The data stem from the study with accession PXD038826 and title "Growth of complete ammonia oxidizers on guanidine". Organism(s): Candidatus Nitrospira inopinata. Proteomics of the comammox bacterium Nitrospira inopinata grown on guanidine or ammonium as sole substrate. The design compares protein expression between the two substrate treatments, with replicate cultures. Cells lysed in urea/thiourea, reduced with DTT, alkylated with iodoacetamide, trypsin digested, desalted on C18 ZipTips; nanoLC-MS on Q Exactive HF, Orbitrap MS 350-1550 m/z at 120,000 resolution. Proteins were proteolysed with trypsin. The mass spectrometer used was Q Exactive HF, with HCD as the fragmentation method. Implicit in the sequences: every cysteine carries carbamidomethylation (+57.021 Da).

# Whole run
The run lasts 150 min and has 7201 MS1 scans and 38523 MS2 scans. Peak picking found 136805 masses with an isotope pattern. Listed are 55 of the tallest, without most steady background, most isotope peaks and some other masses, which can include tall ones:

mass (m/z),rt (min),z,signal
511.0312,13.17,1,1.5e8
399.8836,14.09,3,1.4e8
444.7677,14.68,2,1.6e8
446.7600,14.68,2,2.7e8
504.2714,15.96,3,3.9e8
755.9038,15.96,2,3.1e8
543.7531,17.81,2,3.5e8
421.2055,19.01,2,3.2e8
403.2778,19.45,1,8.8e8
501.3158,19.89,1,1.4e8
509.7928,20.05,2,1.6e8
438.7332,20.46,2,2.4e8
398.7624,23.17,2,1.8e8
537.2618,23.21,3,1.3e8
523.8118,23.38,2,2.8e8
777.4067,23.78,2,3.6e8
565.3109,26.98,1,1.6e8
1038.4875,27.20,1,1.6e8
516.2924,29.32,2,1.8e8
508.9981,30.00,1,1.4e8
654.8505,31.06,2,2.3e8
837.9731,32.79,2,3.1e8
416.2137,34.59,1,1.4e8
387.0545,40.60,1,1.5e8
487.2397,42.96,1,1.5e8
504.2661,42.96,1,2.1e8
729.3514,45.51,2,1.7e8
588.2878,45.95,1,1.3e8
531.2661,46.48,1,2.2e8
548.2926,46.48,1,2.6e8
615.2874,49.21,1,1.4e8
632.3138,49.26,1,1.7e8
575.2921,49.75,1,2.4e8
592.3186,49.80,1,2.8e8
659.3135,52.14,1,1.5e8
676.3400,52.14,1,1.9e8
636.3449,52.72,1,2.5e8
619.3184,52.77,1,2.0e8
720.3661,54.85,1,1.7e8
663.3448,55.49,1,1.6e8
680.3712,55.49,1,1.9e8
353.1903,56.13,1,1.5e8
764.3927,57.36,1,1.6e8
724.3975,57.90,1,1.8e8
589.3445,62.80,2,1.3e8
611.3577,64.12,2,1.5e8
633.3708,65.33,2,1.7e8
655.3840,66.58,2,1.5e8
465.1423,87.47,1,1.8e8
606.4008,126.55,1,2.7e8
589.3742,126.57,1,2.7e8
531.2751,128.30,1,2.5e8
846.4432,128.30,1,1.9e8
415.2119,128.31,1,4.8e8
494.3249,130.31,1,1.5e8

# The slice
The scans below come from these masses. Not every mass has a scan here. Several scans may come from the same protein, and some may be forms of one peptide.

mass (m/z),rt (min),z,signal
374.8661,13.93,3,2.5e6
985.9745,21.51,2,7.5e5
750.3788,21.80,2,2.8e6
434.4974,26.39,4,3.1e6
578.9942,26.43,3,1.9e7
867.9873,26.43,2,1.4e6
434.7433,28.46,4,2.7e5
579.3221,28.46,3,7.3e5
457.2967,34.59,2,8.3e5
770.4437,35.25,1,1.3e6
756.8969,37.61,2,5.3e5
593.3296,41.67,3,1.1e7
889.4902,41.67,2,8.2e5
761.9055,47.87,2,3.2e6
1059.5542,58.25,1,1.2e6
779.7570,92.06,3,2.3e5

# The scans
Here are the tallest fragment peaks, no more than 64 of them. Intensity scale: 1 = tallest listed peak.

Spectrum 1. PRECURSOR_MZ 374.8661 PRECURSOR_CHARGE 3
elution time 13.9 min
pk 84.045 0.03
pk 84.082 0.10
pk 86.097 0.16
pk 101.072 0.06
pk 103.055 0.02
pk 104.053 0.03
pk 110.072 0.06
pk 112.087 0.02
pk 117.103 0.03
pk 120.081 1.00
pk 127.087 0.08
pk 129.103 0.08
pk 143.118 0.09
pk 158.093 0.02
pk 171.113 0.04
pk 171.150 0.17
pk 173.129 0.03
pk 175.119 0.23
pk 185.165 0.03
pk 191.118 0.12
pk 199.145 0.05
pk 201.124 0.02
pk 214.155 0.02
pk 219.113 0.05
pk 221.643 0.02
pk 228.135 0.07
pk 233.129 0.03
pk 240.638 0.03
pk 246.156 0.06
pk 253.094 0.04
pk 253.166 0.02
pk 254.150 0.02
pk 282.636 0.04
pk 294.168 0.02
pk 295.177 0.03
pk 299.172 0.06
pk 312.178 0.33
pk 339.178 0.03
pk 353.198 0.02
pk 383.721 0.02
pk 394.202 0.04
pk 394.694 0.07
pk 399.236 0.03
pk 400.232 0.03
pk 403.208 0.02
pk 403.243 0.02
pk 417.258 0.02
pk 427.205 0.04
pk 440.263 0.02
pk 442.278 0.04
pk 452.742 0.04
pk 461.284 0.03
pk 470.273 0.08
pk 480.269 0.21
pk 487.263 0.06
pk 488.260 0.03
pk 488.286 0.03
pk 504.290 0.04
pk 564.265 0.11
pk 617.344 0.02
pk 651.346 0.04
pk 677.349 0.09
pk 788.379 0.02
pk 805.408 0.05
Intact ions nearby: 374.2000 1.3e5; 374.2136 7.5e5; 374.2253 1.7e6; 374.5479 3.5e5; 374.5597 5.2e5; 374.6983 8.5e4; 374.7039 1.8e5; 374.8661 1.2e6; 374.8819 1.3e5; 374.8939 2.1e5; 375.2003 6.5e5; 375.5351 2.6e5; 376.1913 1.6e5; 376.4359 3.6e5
Fragment assignments: [(175.119, "y1 +R"), (312.178, "y2 +H"), (427.205, "y3 +D"), (564.265, "y4 +H"), (282.636, "y4++"), (677.349, "y5 +I"), (339.178, "y5++"), (805.408, "y6 +Q"), (403.208, "y6++"), (452.742, "y7++ +V"), (488.260, "y8++ +A"), (219.113, "b2 +FA"), (158.093, "y1-NH3"), (294.168, "y2-H2O"), (788.379, "y6-NH3"), (394.202, "y6-H2O++"), (394.694, "y6-NH3++"), (191.118, "a2"), (143.118, "internal AV-CO"), (171.113, "internal AV"), (228.135, "internal VQ"), (253.094, "internal HD"), (299.172, "internal AVQ"), (84.045, "imm Q-NH3"), (86.097, "imm L/I"), (101.072, "imm Q"), (110.072, "imm H"), (112.087, "imm R-NH3"), (120.081, "imm F")]
Interpretation: FAVQIHDHR (99%)
Protein: Archease domain-containing protein (NITINOP_0748, A0A0S4KTR4, Candidatus Nitrospira)

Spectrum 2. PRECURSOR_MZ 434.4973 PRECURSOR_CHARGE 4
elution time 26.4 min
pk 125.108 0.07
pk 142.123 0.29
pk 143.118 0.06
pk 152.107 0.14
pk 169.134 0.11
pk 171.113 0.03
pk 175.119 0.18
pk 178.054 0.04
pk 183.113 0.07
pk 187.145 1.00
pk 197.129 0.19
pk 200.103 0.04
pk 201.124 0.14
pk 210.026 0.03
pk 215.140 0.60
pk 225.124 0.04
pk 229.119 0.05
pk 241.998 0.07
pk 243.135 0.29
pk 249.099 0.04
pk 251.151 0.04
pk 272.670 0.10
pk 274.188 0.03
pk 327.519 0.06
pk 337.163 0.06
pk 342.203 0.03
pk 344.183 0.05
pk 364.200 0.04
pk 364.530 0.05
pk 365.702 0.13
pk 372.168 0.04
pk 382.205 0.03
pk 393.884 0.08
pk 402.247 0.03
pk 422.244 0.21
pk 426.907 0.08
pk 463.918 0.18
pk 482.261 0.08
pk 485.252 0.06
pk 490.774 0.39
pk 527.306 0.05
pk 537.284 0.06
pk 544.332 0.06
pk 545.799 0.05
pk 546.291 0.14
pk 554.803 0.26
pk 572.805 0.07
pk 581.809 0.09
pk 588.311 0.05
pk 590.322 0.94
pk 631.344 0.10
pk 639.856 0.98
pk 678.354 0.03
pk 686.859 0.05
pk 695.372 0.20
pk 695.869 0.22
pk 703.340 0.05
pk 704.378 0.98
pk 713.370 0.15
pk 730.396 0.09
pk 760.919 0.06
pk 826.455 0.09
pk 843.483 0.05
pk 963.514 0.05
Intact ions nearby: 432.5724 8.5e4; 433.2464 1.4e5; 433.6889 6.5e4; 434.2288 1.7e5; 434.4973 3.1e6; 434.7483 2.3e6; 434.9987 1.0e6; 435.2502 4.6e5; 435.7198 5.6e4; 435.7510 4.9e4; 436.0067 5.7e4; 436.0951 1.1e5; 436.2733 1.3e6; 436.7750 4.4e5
Fragment assignments: [(175.119, "y1 +R"), (274.188, "y2 +V"), (544.332, "y4 +NR"), (272.670, "y4++"), (730.396, "y6 +GE"), (365.702, "y6++"), (843.483, "y7 +L"), (422.244, "y7++"), (490.774, "y8++ +H"), (327.519, "y8+++"), (554.803, "y9++ +Q"), (590.322, "y10++ +A"), (393.884, "y10+++"), (639.856, "y11++ +V"), (426.907, "y11+++"), (704.378, "y12++ +E"), (760.919, "y13++ +L"), (215.140, "b2 +LT"), (527.306, "y4-NH3"), (713.370, "y6-NH3"), (826.455, "y7-NH3"), (963.514, "y8-NH3"), (482.261, "y8-NH3++"), (545.799, "y9-H2O++"), (546.291, "y9-NH3++"), (581.809, "y10-NH3++"), (631.344, "y11-NH3++"), (695.372, "y12-H2O++"), (695.869, "y12-NH3++"), (197.129, "b2-H2O"), (187.145, "a2"), (143.118, "internal VA-CO"), (171.113, "internal VA"), (200.103, "internal AQ"), (201.124, "internal EV-CO"), (225.124, "internal LE-H2O"), (229.119, "internal EV"), (243.135, "internal LE"), (251.151, "internal HL"), (337.163, "internal AQH"), (342.203, "internal LEV"), (344.183, "internal TLE")]
Interpretation: LTLEVAQHLGENRVR (99%)
Protein: ATP synthase subunit beta (atpD, A0A0S4KNY5, Candidatus Nitrospira)

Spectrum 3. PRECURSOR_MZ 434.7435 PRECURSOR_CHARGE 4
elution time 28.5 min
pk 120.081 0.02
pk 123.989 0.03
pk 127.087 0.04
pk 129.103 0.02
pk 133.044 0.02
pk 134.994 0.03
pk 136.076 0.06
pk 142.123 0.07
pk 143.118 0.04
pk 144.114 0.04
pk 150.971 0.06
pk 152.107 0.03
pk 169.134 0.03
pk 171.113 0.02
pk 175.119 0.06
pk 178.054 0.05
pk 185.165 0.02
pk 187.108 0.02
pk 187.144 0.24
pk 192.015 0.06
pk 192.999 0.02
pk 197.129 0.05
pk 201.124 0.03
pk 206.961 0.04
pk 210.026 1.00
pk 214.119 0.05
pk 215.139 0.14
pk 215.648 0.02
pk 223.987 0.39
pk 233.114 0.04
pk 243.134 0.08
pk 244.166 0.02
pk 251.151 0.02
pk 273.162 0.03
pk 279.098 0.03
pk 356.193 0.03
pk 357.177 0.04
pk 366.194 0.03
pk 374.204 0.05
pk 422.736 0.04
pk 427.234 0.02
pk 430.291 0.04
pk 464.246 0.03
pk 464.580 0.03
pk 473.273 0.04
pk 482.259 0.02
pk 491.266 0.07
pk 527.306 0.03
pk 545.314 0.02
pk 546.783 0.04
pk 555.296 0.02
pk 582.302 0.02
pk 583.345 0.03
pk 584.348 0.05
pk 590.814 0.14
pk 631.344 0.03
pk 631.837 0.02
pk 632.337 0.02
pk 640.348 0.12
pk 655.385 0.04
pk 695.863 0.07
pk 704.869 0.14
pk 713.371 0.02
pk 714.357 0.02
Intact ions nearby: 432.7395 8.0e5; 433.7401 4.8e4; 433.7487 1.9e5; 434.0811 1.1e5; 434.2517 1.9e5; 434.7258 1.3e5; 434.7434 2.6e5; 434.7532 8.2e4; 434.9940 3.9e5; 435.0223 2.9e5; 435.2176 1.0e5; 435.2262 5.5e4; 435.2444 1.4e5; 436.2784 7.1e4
Relative to scan 2, the neutral mass is about 0.98 Da heavier. Shared peaks include scan 2's b2 and y1. Shifted by that mass, divided by the ion's charge: that scan's y4 to 545.314, y4++ to 273.162, y6++ to 366.194, y7++ to 422.736, y8++ to 491.266.
Fragment assignments: [(175.119, "y1 +R"), (430.291, "y3 +RV"), (215.648, "y3++"), (545.314, "y4 +N(deam)"), (273.162, "y4++"), (366.194, "y6++ +GE"), (422.736, "y7++ +L"), (491.266, "y8++ +H"), (555.296, "y9++ +Q"), (590.814, "y10++ +A"), (640.348, "y11++ +V"), (427.234, "y11+++"), (704.869, "y12++ +E"), (215.139, "b2 +LT"), (527.306, "y4-H2O"), (713.371, "y6-H2O"), (714.357, "y6-NH3"), (482.259, "y8-H2O++"), (546.783, "y9-NH3++"), (582.302, "y10-NH3++"), (631.344, "y11-H2O++"), (631.837, "y11-NH3++"), (695.863, "y12-H2O++"), (197.129, "b2-H2O"), (187.144, "a2"), (632.337, "y11-NH3++ isotope")]
Interpretation: LTLEVAQHLGEN(deam)RVR (98%)
Protein: ATP synthase subunit beta (atpD, A0A0S4KNY5, Candidatus Nitrospira)

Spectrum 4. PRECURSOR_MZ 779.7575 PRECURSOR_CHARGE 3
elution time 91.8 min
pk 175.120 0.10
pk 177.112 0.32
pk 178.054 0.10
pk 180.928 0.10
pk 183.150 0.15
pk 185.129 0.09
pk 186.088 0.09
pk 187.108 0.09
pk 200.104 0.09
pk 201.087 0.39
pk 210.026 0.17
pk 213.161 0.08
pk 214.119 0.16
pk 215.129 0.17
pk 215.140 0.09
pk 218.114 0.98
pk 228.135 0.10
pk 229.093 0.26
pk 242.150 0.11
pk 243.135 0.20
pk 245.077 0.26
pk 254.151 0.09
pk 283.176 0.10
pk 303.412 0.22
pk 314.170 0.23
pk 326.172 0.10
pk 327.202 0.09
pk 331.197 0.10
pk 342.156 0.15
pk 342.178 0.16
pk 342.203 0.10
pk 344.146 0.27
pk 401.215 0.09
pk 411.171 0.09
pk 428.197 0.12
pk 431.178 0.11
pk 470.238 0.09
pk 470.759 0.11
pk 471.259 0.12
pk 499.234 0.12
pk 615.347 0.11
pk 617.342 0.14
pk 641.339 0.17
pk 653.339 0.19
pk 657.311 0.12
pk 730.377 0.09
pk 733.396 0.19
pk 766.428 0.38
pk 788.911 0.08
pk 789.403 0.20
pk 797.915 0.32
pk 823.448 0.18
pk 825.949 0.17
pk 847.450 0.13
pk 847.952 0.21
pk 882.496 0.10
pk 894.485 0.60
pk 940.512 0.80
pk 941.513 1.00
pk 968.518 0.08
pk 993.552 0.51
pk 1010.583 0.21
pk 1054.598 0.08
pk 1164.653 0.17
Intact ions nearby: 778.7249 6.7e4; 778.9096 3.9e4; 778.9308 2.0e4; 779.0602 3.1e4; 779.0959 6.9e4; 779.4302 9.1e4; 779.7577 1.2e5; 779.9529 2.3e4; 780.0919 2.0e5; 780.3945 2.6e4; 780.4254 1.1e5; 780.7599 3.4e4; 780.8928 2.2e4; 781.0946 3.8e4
Fragment assignments: [(218.114, "y2 +AQ"), (331.197, "y3 +L"), (342.156, "b3 +FGH"), (653.339, "b6 +PTL"), (766.428, "b7 +I"), (823.448, "b8 +G"), (894.485, "b9 +A"), (993.552, "b10 +V"), (1164.653, "b11 +K(carb)"), (733.396, "b14++ +SVD"), (797.915, "b15++ +E"), (847.450, "b16++ +V"), (968.518, "b18++ +IE"), (200.104, "y2-H2O"), (201.087, "y2-NH3"), (314.170, "y3-NH3"), (941.513, "y18-NH3++"), (617.342, "b12-H2O++"), (788.911, "b15-H2O++"), (789.403, "b15-NH3++"), (185.129, "internal AL"), (187.108, "internal SV"), (213.161, "internal VI"), (215.140, "internal TL"), (228.135, "internal GAV"), (242.150, "internal IGA"), (243.135, "internal IE"), (245.077, "internal DE"), (342.203, "internal EVI"), (344.146, "internal VDE"), (431.178, "internal SVDE"), (847.952, "b16++ isotope")]
Interpretation: FGHPTLIGAVK(carb)SVDEVIEALAQ (90%)
Protein: Chlorite dismutase (NITINOP_1797, A0A0S4KWI9, Candidatus Nitrospira)

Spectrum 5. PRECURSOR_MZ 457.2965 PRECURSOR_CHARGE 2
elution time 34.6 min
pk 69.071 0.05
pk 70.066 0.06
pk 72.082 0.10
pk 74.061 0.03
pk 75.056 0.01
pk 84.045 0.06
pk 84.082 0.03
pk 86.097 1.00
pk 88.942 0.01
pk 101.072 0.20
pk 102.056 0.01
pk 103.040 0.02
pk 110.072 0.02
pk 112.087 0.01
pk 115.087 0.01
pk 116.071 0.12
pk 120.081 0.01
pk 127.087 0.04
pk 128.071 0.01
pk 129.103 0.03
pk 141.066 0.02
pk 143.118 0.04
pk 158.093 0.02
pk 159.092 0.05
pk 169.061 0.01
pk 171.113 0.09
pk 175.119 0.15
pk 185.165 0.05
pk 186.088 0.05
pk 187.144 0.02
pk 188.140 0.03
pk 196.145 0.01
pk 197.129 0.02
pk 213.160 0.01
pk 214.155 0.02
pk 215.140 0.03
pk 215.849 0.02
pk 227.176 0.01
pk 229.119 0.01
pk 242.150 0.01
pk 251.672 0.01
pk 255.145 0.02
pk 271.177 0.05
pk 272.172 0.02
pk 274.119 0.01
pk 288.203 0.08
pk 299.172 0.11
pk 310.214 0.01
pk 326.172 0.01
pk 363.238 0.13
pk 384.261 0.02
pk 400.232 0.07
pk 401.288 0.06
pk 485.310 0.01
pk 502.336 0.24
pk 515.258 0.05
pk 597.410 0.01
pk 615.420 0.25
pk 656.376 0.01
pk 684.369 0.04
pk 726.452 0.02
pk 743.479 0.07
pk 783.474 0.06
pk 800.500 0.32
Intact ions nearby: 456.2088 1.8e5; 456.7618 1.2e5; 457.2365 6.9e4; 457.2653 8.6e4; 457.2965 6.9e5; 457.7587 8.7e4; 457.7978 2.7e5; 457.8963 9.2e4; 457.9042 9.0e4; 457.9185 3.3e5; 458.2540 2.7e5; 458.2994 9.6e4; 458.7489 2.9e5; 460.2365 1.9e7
Fragment assignments: [(175.119, "y1 +R"), (288.203, "y2 +L"), (401.288, "y3 +L"), (502.336, "y4 +T"), (251.672, "y4++"), (615.420, "y5 +L"), (743.479, "y6 +Q"), (800.500, "y7 +G"), (171.113, "b2 +IG"), (299.172, "b3 +Q"), (158.093, "y1-NH3"), (384.261, "y3-NH3"), (485.310, "y4-NH3"), (597.410, "y5-H2O"), (726.452, "y6-NH3"), (363.238, "y6-H2O++"), (783.474, "y7-NH3"), (143.118, "a2"), (271.177, "a3"), (186.088, "internal GQ"), (187.144, "internal LT-CO"), (197.129, "internal LT-H2O"), (214.155, "internal QL-CO"), (215.140, "internal LT"), (227.176, "internal LL"), (242.150, "internal QL"), (74.061, "imm T"), (84.045, "imm Q-NH3"), (86.097, "imm L/I"), (101.072, "imm Q"), (112.087, "imm R-NH3")]
Interpretation: IGQLTLLR (99%)
Protein: Chlorite dismutase (NITINOP_1797, A0A0S4KWI9, Candidatus Nitrospira)

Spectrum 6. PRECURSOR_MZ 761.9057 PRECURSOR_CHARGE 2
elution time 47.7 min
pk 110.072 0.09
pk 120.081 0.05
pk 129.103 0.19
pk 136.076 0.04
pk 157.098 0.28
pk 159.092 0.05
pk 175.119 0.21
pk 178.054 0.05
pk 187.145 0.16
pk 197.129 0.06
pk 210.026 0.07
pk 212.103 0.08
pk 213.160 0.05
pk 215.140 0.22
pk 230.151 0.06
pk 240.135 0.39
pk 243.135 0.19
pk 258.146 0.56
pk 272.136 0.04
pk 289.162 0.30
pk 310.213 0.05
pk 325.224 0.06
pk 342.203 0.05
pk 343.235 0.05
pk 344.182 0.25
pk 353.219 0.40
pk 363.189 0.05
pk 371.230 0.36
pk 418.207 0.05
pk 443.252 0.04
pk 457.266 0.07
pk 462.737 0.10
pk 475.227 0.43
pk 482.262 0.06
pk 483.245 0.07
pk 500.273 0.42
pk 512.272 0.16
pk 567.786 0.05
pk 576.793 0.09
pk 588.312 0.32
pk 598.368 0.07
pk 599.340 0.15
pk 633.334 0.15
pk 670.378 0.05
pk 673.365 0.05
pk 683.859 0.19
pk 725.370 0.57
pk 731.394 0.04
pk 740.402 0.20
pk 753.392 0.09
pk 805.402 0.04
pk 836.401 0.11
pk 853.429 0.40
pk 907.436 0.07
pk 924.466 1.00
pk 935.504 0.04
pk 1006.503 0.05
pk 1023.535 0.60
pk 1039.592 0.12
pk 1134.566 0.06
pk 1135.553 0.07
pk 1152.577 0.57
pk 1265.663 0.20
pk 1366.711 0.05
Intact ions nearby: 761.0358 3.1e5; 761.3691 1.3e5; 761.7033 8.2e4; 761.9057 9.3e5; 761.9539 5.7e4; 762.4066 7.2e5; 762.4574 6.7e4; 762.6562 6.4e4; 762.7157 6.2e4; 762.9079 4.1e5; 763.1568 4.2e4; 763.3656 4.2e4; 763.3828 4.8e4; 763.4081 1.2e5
Fragment assignments: [(175.119, "y1 +R"), (289.162, "y2 +N"), (418.207, "y3 +E"), (475.227, "y4 +G"), (588.312, "y5 +L"), (725.370, "y6 +H"), (363.189, "y6++"), (853.429, "y7 +Q"), (924.466, "y8 +A"), (462.737, "y8++"), (1023.535, "y9 +V"), (512.272, "y9++"), (1152.577, "y10 +E"), (576.793, "y10++"), (1265.663, "y11 +L"), (633.334, "y11++"), (1366.711, "y12 +T"), (683.859, "y12++"), (157.098, "b1 +(carb)-L"), (258.146, "b2 +T"), (371.230, "b3 +L"), (500.273, "b4 +E"), (599.340, "b5 +V"), (670.378, "b6 +A"), (935.504, "b8 +QH"), (272.136, "y2-NH3"), (836.401, "y7-NH3"), (907.436, "y8-NH3"), (1006.503, "y9-NH3"), (1134.566, "y10-H2O"), (1135.553, "y10-NH3"), (567.786, "y10-H2O++"), (240.135, "b2-H2O"), (353.219, "b3-H2O"), (482.262, "b4-H2O"), (129.103, "a1"), (230.151, "a2"), (343.235, "a3"), (753.392, "parent-NH3++"), (187.145, "internal TL-CO"), (197.129, "internal TL-H2O"), (215.140, "internal TL"), (243.135, "internal LE"), (342.203, "internal LEV"), (344.182, "internal TLE"), (443.252, "internal TLEV"), (110.072, "imm H")]
Interpretation: (carb)-LTLEVAQHLGENR (90%)
Protein: ATP synthase subunit beta (atpD, A0A0S4KNY5, Candidatus Nitrospira)

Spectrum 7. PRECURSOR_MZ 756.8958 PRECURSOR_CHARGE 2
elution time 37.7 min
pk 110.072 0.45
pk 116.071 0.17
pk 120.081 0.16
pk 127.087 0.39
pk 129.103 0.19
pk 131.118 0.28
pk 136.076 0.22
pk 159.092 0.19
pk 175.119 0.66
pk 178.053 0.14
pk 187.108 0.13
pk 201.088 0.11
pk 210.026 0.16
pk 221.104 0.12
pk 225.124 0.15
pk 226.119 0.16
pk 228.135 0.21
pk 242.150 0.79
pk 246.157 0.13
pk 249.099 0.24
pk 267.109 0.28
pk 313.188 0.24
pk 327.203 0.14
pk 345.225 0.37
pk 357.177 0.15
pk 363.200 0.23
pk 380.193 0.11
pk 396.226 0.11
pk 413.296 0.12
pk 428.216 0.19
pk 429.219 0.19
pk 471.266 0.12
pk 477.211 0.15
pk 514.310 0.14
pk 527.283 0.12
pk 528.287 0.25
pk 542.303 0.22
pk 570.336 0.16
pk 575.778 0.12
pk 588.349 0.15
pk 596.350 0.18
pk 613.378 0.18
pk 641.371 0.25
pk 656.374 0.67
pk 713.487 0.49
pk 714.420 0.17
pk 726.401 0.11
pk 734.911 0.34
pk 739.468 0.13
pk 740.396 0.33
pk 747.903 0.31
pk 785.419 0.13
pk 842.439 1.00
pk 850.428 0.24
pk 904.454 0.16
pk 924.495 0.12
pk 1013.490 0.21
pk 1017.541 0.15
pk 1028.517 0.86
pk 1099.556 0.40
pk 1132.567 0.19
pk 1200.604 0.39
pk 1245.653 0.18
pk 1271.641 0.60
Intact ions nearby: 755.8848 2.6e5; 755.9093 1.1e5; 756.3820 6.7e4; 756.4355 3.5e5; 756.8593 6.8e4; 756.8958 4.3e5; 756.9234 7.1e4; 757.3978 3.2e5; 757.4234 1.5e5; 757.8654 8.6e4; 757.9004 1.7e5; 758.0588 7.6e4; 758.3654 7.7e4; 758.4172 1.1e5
Fragment assignments: [(175.119, "y1 +R"), (246.157, "y2 +A"), (345.225, "y3 +V"), (656.374, "y6 +PVD"), (785.419, "y7 +E"), (842.439, "y8 +G"), (1028.517, "y9 +W"), (1099.556, "y10 +A"), (1200.604, "y11 +T"), (1271.641, "y12 +A"), (242.150, "b2 +LQ"), (313.188, "b3 +A"), (225.124, "b2-NH3"), (396.226, "b4-H2O"), (159.092, "imm W")]
Interpretation: LQATAWGEPVDVAR (99%)
Protein: Archease domain-containing protein (NITINOP_0748, A0A0S4KTR4, Candidatus Nitrospira)

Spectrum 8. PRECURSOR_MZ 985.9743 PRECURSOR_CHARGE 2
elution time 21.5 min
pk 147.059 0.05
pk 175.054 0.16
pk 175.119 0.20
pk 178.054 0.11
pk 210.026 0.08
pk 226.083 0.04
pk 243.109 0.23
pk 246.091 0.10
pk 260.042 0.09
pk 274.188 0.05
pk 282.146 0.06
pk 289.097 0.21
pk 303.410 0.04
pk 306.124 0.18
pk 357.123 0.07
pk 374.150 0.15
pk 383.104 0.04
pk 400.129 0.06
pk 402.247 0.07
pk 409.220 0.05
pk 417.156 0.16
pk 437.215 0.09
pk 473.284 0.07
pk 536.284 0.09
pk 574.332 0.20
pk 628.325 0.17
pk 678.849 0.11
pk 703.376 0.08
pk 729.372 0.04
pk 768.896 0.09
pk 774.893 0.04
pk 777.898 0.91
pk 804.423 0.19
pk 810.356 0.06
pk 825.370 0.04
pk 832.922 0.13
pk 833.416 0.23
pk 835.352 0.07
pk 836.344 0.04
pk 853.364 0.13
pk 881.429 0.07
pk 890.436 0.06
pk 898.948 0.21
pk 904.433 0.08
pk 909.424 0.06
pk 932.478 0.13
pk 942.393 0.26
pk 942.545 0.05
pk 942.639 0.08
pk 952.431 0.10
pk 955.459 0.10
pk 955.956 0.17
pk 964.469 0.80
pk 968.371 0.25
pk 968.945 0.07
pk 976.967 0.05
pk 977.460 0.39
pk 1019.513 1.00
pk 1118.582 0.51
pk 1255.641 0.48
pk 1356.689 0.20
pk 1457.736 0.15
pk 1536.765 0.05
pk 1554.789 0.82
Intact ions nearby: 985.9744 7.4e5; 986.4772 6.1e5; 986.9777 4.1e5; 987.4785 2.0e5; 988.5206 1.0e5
Fragment assignments: [(175.119, "y1 +R"), (274.188, "y2 +V"), (402.247, "y3 +Q"), (473.284, "y4 +A"), (574.332, "y5 +T"), (703.376, "y6 +E"), (804.423, "y7 +T"), (932.478, "y8 +Q"), (1019.513, "y9 +S"), (1118.582, "y10 +V"), (1255.641, "y11 +H"), (628.325, "y11++"), (1356.689, "y12 +T"), (678.849, "y12++"), (1457.736, "y13 +T"), (729.372, "y13++"), (1554.789, "y14 +P"), (777.898, "y14++"), (898.948, "y16++ +NQ"), (175.054, "b1 +(carb)-M"), (289.097, "b2 +N"), (417.156, "b3 +Q"), (853.364, "b7"), (952.431, "b8 +V"), (768.896, "y14-H2O++"), (832.922, "y15-H2O++"), (833.416, "y15-NH3++"), (890.436, "y16-NH3++"), (400.129, "b3-NH3"), (835.352, "b7-H2O"), (836.344, "b7-NH3"), (147.059, "a1"), (825.370, "a7"), (976.967, "parent-H2O++"), (977.460, "parent-NH3++"), (243.109, "internal NQ"), (437.215, "internal PTTH"), (536.284, "internal PTTHV")]
Interpretation: (carb)-MNQPTTHVSQTETAQVR (90%)
Protein: Archease domain-containing protein (NITINOP_0748, A0A0S4KTR4, Candidatus Nitrospira)

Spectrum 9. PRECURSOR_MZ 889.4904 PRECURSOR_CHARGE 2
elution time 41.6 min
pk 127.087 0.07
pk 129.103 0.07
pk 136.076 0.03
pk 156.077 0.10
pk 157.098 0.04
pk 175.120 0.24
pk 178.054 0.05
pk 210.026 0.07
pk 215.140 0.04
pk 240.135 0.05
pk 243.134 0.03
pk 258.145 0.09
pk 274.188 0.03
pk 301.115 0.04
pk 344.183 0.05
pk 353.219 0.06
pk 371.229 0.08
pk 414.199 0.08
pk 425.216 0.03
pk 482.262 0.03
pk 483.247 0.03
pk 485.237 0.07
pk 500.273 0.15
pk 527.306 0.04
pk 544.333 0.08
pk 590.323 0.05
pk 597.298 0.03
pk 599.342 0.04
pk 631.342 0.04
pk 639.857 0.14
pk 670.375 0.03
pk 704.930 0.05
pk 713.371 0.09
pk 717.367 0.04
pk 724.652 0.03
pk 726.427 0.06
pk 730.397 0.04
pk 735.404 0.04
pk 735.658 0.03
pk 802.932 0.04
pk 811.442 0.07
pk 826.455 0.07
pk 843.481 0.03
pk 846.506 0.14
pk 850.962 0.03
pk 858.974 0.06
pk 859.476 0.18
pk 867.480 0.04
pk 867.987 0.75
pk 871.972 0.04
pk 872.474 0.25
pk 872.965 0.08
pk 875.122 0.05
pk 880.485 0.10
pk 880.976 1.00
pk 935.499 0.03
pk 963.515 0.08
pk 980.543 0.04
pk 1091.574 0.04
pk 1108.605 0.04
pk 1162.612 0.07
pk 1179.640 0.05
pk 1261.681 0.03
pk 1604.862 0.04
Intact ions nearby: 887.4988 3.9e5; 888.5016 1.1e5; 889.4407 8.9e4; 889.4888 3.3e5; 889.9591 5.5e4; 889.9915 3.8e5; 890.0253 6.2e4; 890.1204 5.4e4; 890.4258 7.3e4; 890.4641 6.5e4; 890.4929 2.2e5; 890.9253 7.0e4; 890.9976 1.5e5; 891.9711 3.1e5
Against scan 2, the neutral mass is about 43.01 Da heavier. The peaks in common include that scan's y1, y2, y4, y6, y7, y10++ and y11++. Shifted by that mass: scan 2's b2 to 258.145.
Fragment assignments: [(175.120, "y1 +R"), (274.188, "y2 +V"), (544.333, "y4 +NR"), (730.397, "y6 +GE"), (843.481, "y7 +L"), (980.543, "y8 +H"), (1108.605, "y9 +Q"), (1179.640, "y10 +A"), (590.323, "y10++"), (639.857, "y11++ +V"), (811.442, "y14++ +TLE"), (157.098, "b1 +(carb)-L"), (258.145, "b2 +T"), (371.229, "b3 +L"), (500.273, "b4 +E"), (599.342, "b5 +V"), (670.375, "b6 +A"), (935.499, "b8 +QH"), (527.306, "y4-NH3"), (713.371, "y6-NH3"), (826.455, "y7-NH3"), (963.515, "y8-NH3"), (1091.574, "y9-NH3"), (1162.612, "y10-NH3"), (1261.681, "y11-NH3"), (631.342, "y11-NH3++"), (1604.862, "y14-NH3"), (802.932, "y14-NH3++"), (240.135, "b2-H2O"), (353.219, "b3-H2O"), (482.262, "b4-H2O"), (129.103, "a1"), (880.485, "parent-H2O++"), (880.976, "parent-NH3++"), (215.140, "internal TL"), (243.134, "internal LE"), (301.115, "internal GEN"), (344.183, "internal TLE"), (414.199, "internal LGEN")]
Interpretation: (carb)-LTLEVAQHLGENRVR (85%)
Protein: ATP synthase subunit beta (atpD, A0A0S4KNY5, Candidatus Nitrospira)

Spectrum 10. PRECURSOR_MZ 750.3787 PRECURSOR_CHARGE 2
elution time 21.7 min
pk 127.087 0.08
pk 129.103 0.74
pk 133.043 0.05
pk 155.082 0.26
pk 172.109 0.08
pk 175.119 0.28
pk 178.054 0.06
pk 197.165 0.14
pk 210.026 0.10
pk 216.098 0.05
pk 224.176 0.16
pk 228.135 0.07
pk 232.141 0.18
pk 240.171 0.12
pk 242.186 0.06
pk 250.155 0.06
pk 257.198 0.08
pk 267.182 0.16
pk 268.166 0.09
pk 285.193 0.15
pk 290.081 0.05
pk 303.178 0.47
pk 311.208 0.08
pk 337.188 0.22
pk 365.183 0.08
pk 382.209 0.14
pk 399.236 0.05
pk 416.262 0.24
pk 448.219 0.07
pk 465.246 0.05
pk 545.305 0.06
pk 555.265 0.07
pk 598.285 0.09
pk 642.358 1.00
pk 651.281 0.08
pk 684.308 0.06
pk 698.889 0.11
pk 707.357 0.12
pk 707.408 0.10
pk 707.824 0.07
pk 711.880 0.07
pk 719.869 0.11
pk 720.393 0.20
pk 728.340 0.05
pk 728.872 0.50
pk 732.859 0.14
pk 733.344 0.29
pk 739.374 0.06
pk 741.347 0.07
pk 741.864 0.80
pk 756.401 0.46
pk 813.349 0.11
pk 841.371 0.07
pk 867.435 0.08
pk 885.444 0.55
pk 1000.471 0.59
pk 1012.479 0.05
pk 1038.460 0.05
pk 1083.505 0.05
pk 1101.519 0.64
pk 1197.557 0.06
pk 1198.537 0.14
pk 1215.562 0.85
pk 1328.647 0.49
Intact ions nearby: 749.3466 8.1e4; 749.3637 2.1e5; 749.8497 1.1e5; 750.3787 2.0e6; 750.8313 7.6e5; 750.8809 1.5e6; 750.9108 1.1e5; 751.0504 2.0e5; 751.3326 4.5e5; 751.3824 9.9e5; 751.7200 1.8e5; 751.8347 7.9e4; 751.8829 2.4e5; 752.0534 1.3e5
Fragment assignments: [(175.119, "y1 +R"), (232.141, "y2 +G"), (303.178, "y3 +A"), (416.262, "y4 +I"), (545.305, "y5 +E"), (642.358, "y6 +P"), (756.401, "y7 +N"), (885.444, "y8 +E"), (1000.471, "y9 +D"), (1101.519, "y10 +T"), (1215.562, "y11 +N"), (1328.647, "y12 +L"), (172.109, "b1 +(carb)-K"), (285.193, "b2 +L"), (399.236, "b3 +N"), (739.374, "y7-NH3"), (867.435, "y8-H2O"), (1083.505, "y10-H2O"), (1198.537, "y11-NH3"), (267.182, "b2-H2O"), (268.166, "b2-NH3"), (382.209, "b3-NH3"), (598.285, "b5-NH3"), (841.371, "b7-NH3"), (257.198, "a2"), (741.864, "parent-NH3++"), (216.098, "internal NT"), (228.135, "internal LN")]
Interpretation: (carb)-KLNTDENPEIAGR (85%)
Protein: Thioredoxin (trxA, A0A0S4KWN0, Candidatus Nitrospira)

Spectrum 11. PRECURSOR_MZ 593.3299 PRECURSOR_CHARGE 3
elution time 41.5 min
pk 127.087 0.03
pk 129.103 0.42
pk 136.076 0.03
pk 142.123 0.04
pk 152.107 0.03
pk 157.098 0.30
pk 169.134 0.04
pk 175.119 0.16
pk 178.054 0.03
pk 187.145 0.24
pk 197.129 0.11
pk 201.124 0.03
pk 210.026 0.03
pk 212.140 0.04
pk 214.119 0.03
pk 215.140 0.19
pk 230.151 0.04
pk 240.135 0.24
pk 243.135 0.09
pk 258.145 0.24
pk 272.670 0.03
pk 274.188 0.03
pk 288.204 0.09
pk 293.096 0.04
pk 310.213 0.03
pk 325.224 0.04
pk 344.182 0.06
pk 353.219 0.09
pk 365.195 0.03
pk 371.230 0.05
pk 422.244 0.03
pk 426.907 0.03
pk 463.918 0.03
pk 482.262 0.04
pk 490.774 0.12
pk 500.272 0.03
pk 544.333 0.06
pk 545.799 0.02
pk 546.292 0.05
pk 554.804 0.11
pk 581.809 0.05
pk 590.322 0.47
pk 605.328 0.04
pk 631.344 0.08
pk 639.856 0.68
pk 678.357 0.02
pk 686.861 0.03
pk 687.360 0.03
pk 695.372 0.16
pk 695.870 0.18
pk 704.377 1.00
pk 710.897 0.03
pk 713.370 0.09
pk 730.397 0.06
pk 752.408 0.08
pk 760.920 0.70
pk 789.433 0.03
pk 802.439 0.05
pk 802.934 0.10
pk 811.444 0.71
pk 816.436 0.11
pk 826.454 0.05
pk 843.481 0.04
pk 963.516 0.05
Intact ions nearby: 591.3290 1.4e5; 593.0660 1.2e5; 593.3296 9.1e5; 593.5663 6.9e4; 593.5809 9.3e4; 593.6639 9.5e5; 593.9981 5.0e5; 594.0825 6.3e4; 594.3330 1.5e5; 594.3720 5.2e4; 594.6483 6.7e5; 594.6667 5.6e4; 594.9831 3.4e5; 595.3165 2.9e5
The same neutral mass as scan 9, at another charge and at about the same time. Shared peaks include that scan's y1, y2, y4, y6, y7, y10++, y11++ and y14++.
Fragment assignments: [(175.119, "y1 +R"), (274.188, "y2 +V"), (544.333, "y4 +NR"), (272.670, "y4++"), (730.397, "y6 +GE"), (843.481, "y7 +L"), (422.244, "y7++"), (490.774, "y8++ +H"), (554.804, "y9++ +Q"), (590.322, "y10++ +A"), (639.856, "y11++ +V"), (704.377, "y12++ +E"), (760.920, "y13++ +L"), (811.444, "y14++ +T"), (157.098, "b1 +(carb)-L"), (258.145, "b2 +T"), (371.230, "b3 +L"), (500.272, "b4 +E"), (802.439, "b14++"), (713.370, "y6-NH3"), (826.454, "y7-NH3"), (963.516, "y8-NH3"), (545.799, "y9-H2O++"), (546.292, "y9-NH3++"), (581.809, "y10-NH3++"), (631.344, "y11-NH3++"), (695.372, "y12-H2O++"), (695.870, "y12-NH3++"), (752.408, "y13-NH3++"), (802.934, "y14-NH3++"), (240.135, "b2-H2O"), (353.219, "b3-H2O"), (482.262, "b4-H2O"), (129.103, "a1"), (230.151, "a2"), (187.145, "internal TL-CO"), (197.129, "internal TL-H2O"), (215.140, "internal TL"), (243.135, "internal LE"), (344.182, "internal TLE")]
Interpretation: (carb)-LTLEVAQHLGENRVR (85%)
Protein: ATP synthase subunit beta (atpD, A0A0S4KNY5, Candidatus Nitrospira)

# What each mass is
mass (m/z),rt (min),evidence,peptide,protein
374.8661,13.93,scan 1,FAVQIHDHR,Archease domain-containing protein (A0A0S4KTR4)
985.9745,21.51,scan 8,(carb)-MNQPTTHVSQTETAQVR,Archease domain-containing protein (A0A0S4KTR4)
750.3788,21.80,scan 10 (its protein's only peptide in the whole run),(carb)-KLNTDENPEIAGR,trxA (rests on one peptide)
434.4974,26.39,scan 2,LTLEVAQHLGENRVR,atpD
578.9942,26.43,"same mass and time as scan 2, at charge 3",LTLEVAQHLGENRVR,atpD
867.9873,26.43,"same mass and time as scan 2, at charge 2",LTLEVAQHLGENRVR,atpD
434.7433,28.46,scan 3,LTLEVAQHLGEN(deam)RVR,atpD
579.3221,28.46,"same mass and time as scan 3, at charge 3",LTLEVAQHLGEN(deam)RVR,atpD
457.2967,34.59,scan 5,IGQLTLLR,Chlorite dismutase (A0A0S4KWI9)
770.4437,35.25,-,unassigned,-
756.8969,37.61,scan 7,LQATAWGEPVDVAR,Archease domain-containing protein (A0A0S4KTR4)
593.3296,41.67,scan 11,(carb)-LTLEVAQHLGENRVR,atpD
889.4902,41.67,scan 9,(carb)-LTLEVAQHLGENRVR,atpD
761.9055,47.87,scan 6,(carb)-LTLEVAQHLGENR,atpD
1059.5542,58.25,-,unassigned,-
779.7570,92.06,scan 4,FGHPTLIGAVK(carb)SVDEVIEALAQ,Chlorite dismutase (A0A0S4KWI9)

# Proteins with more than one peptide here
- Scans 1, 7 and 8: 3 peptides of Archease domain-containing protein (NITINOP_0748, A0A0S4KTR4, Candidatus Nitrospira). These scans cover residues 1-17 and 97-119 of its 154 residues.
- Scans 2, 3, 6, 9 and 11: 2 peptides of ATP synthase subunit beta (atpD, A0A0S4KNY5, Candidatus Nitrospira). These scans cover residues 47-61 of its 480 residues.
- Scans 4 and 5: 2 peptides of Chlorite dismutase (NITINOP_1797, A0A0S4KWI9, Candidatus Nitrospira). These scans cover residues 62-69 and 245-266 of its 266 residues.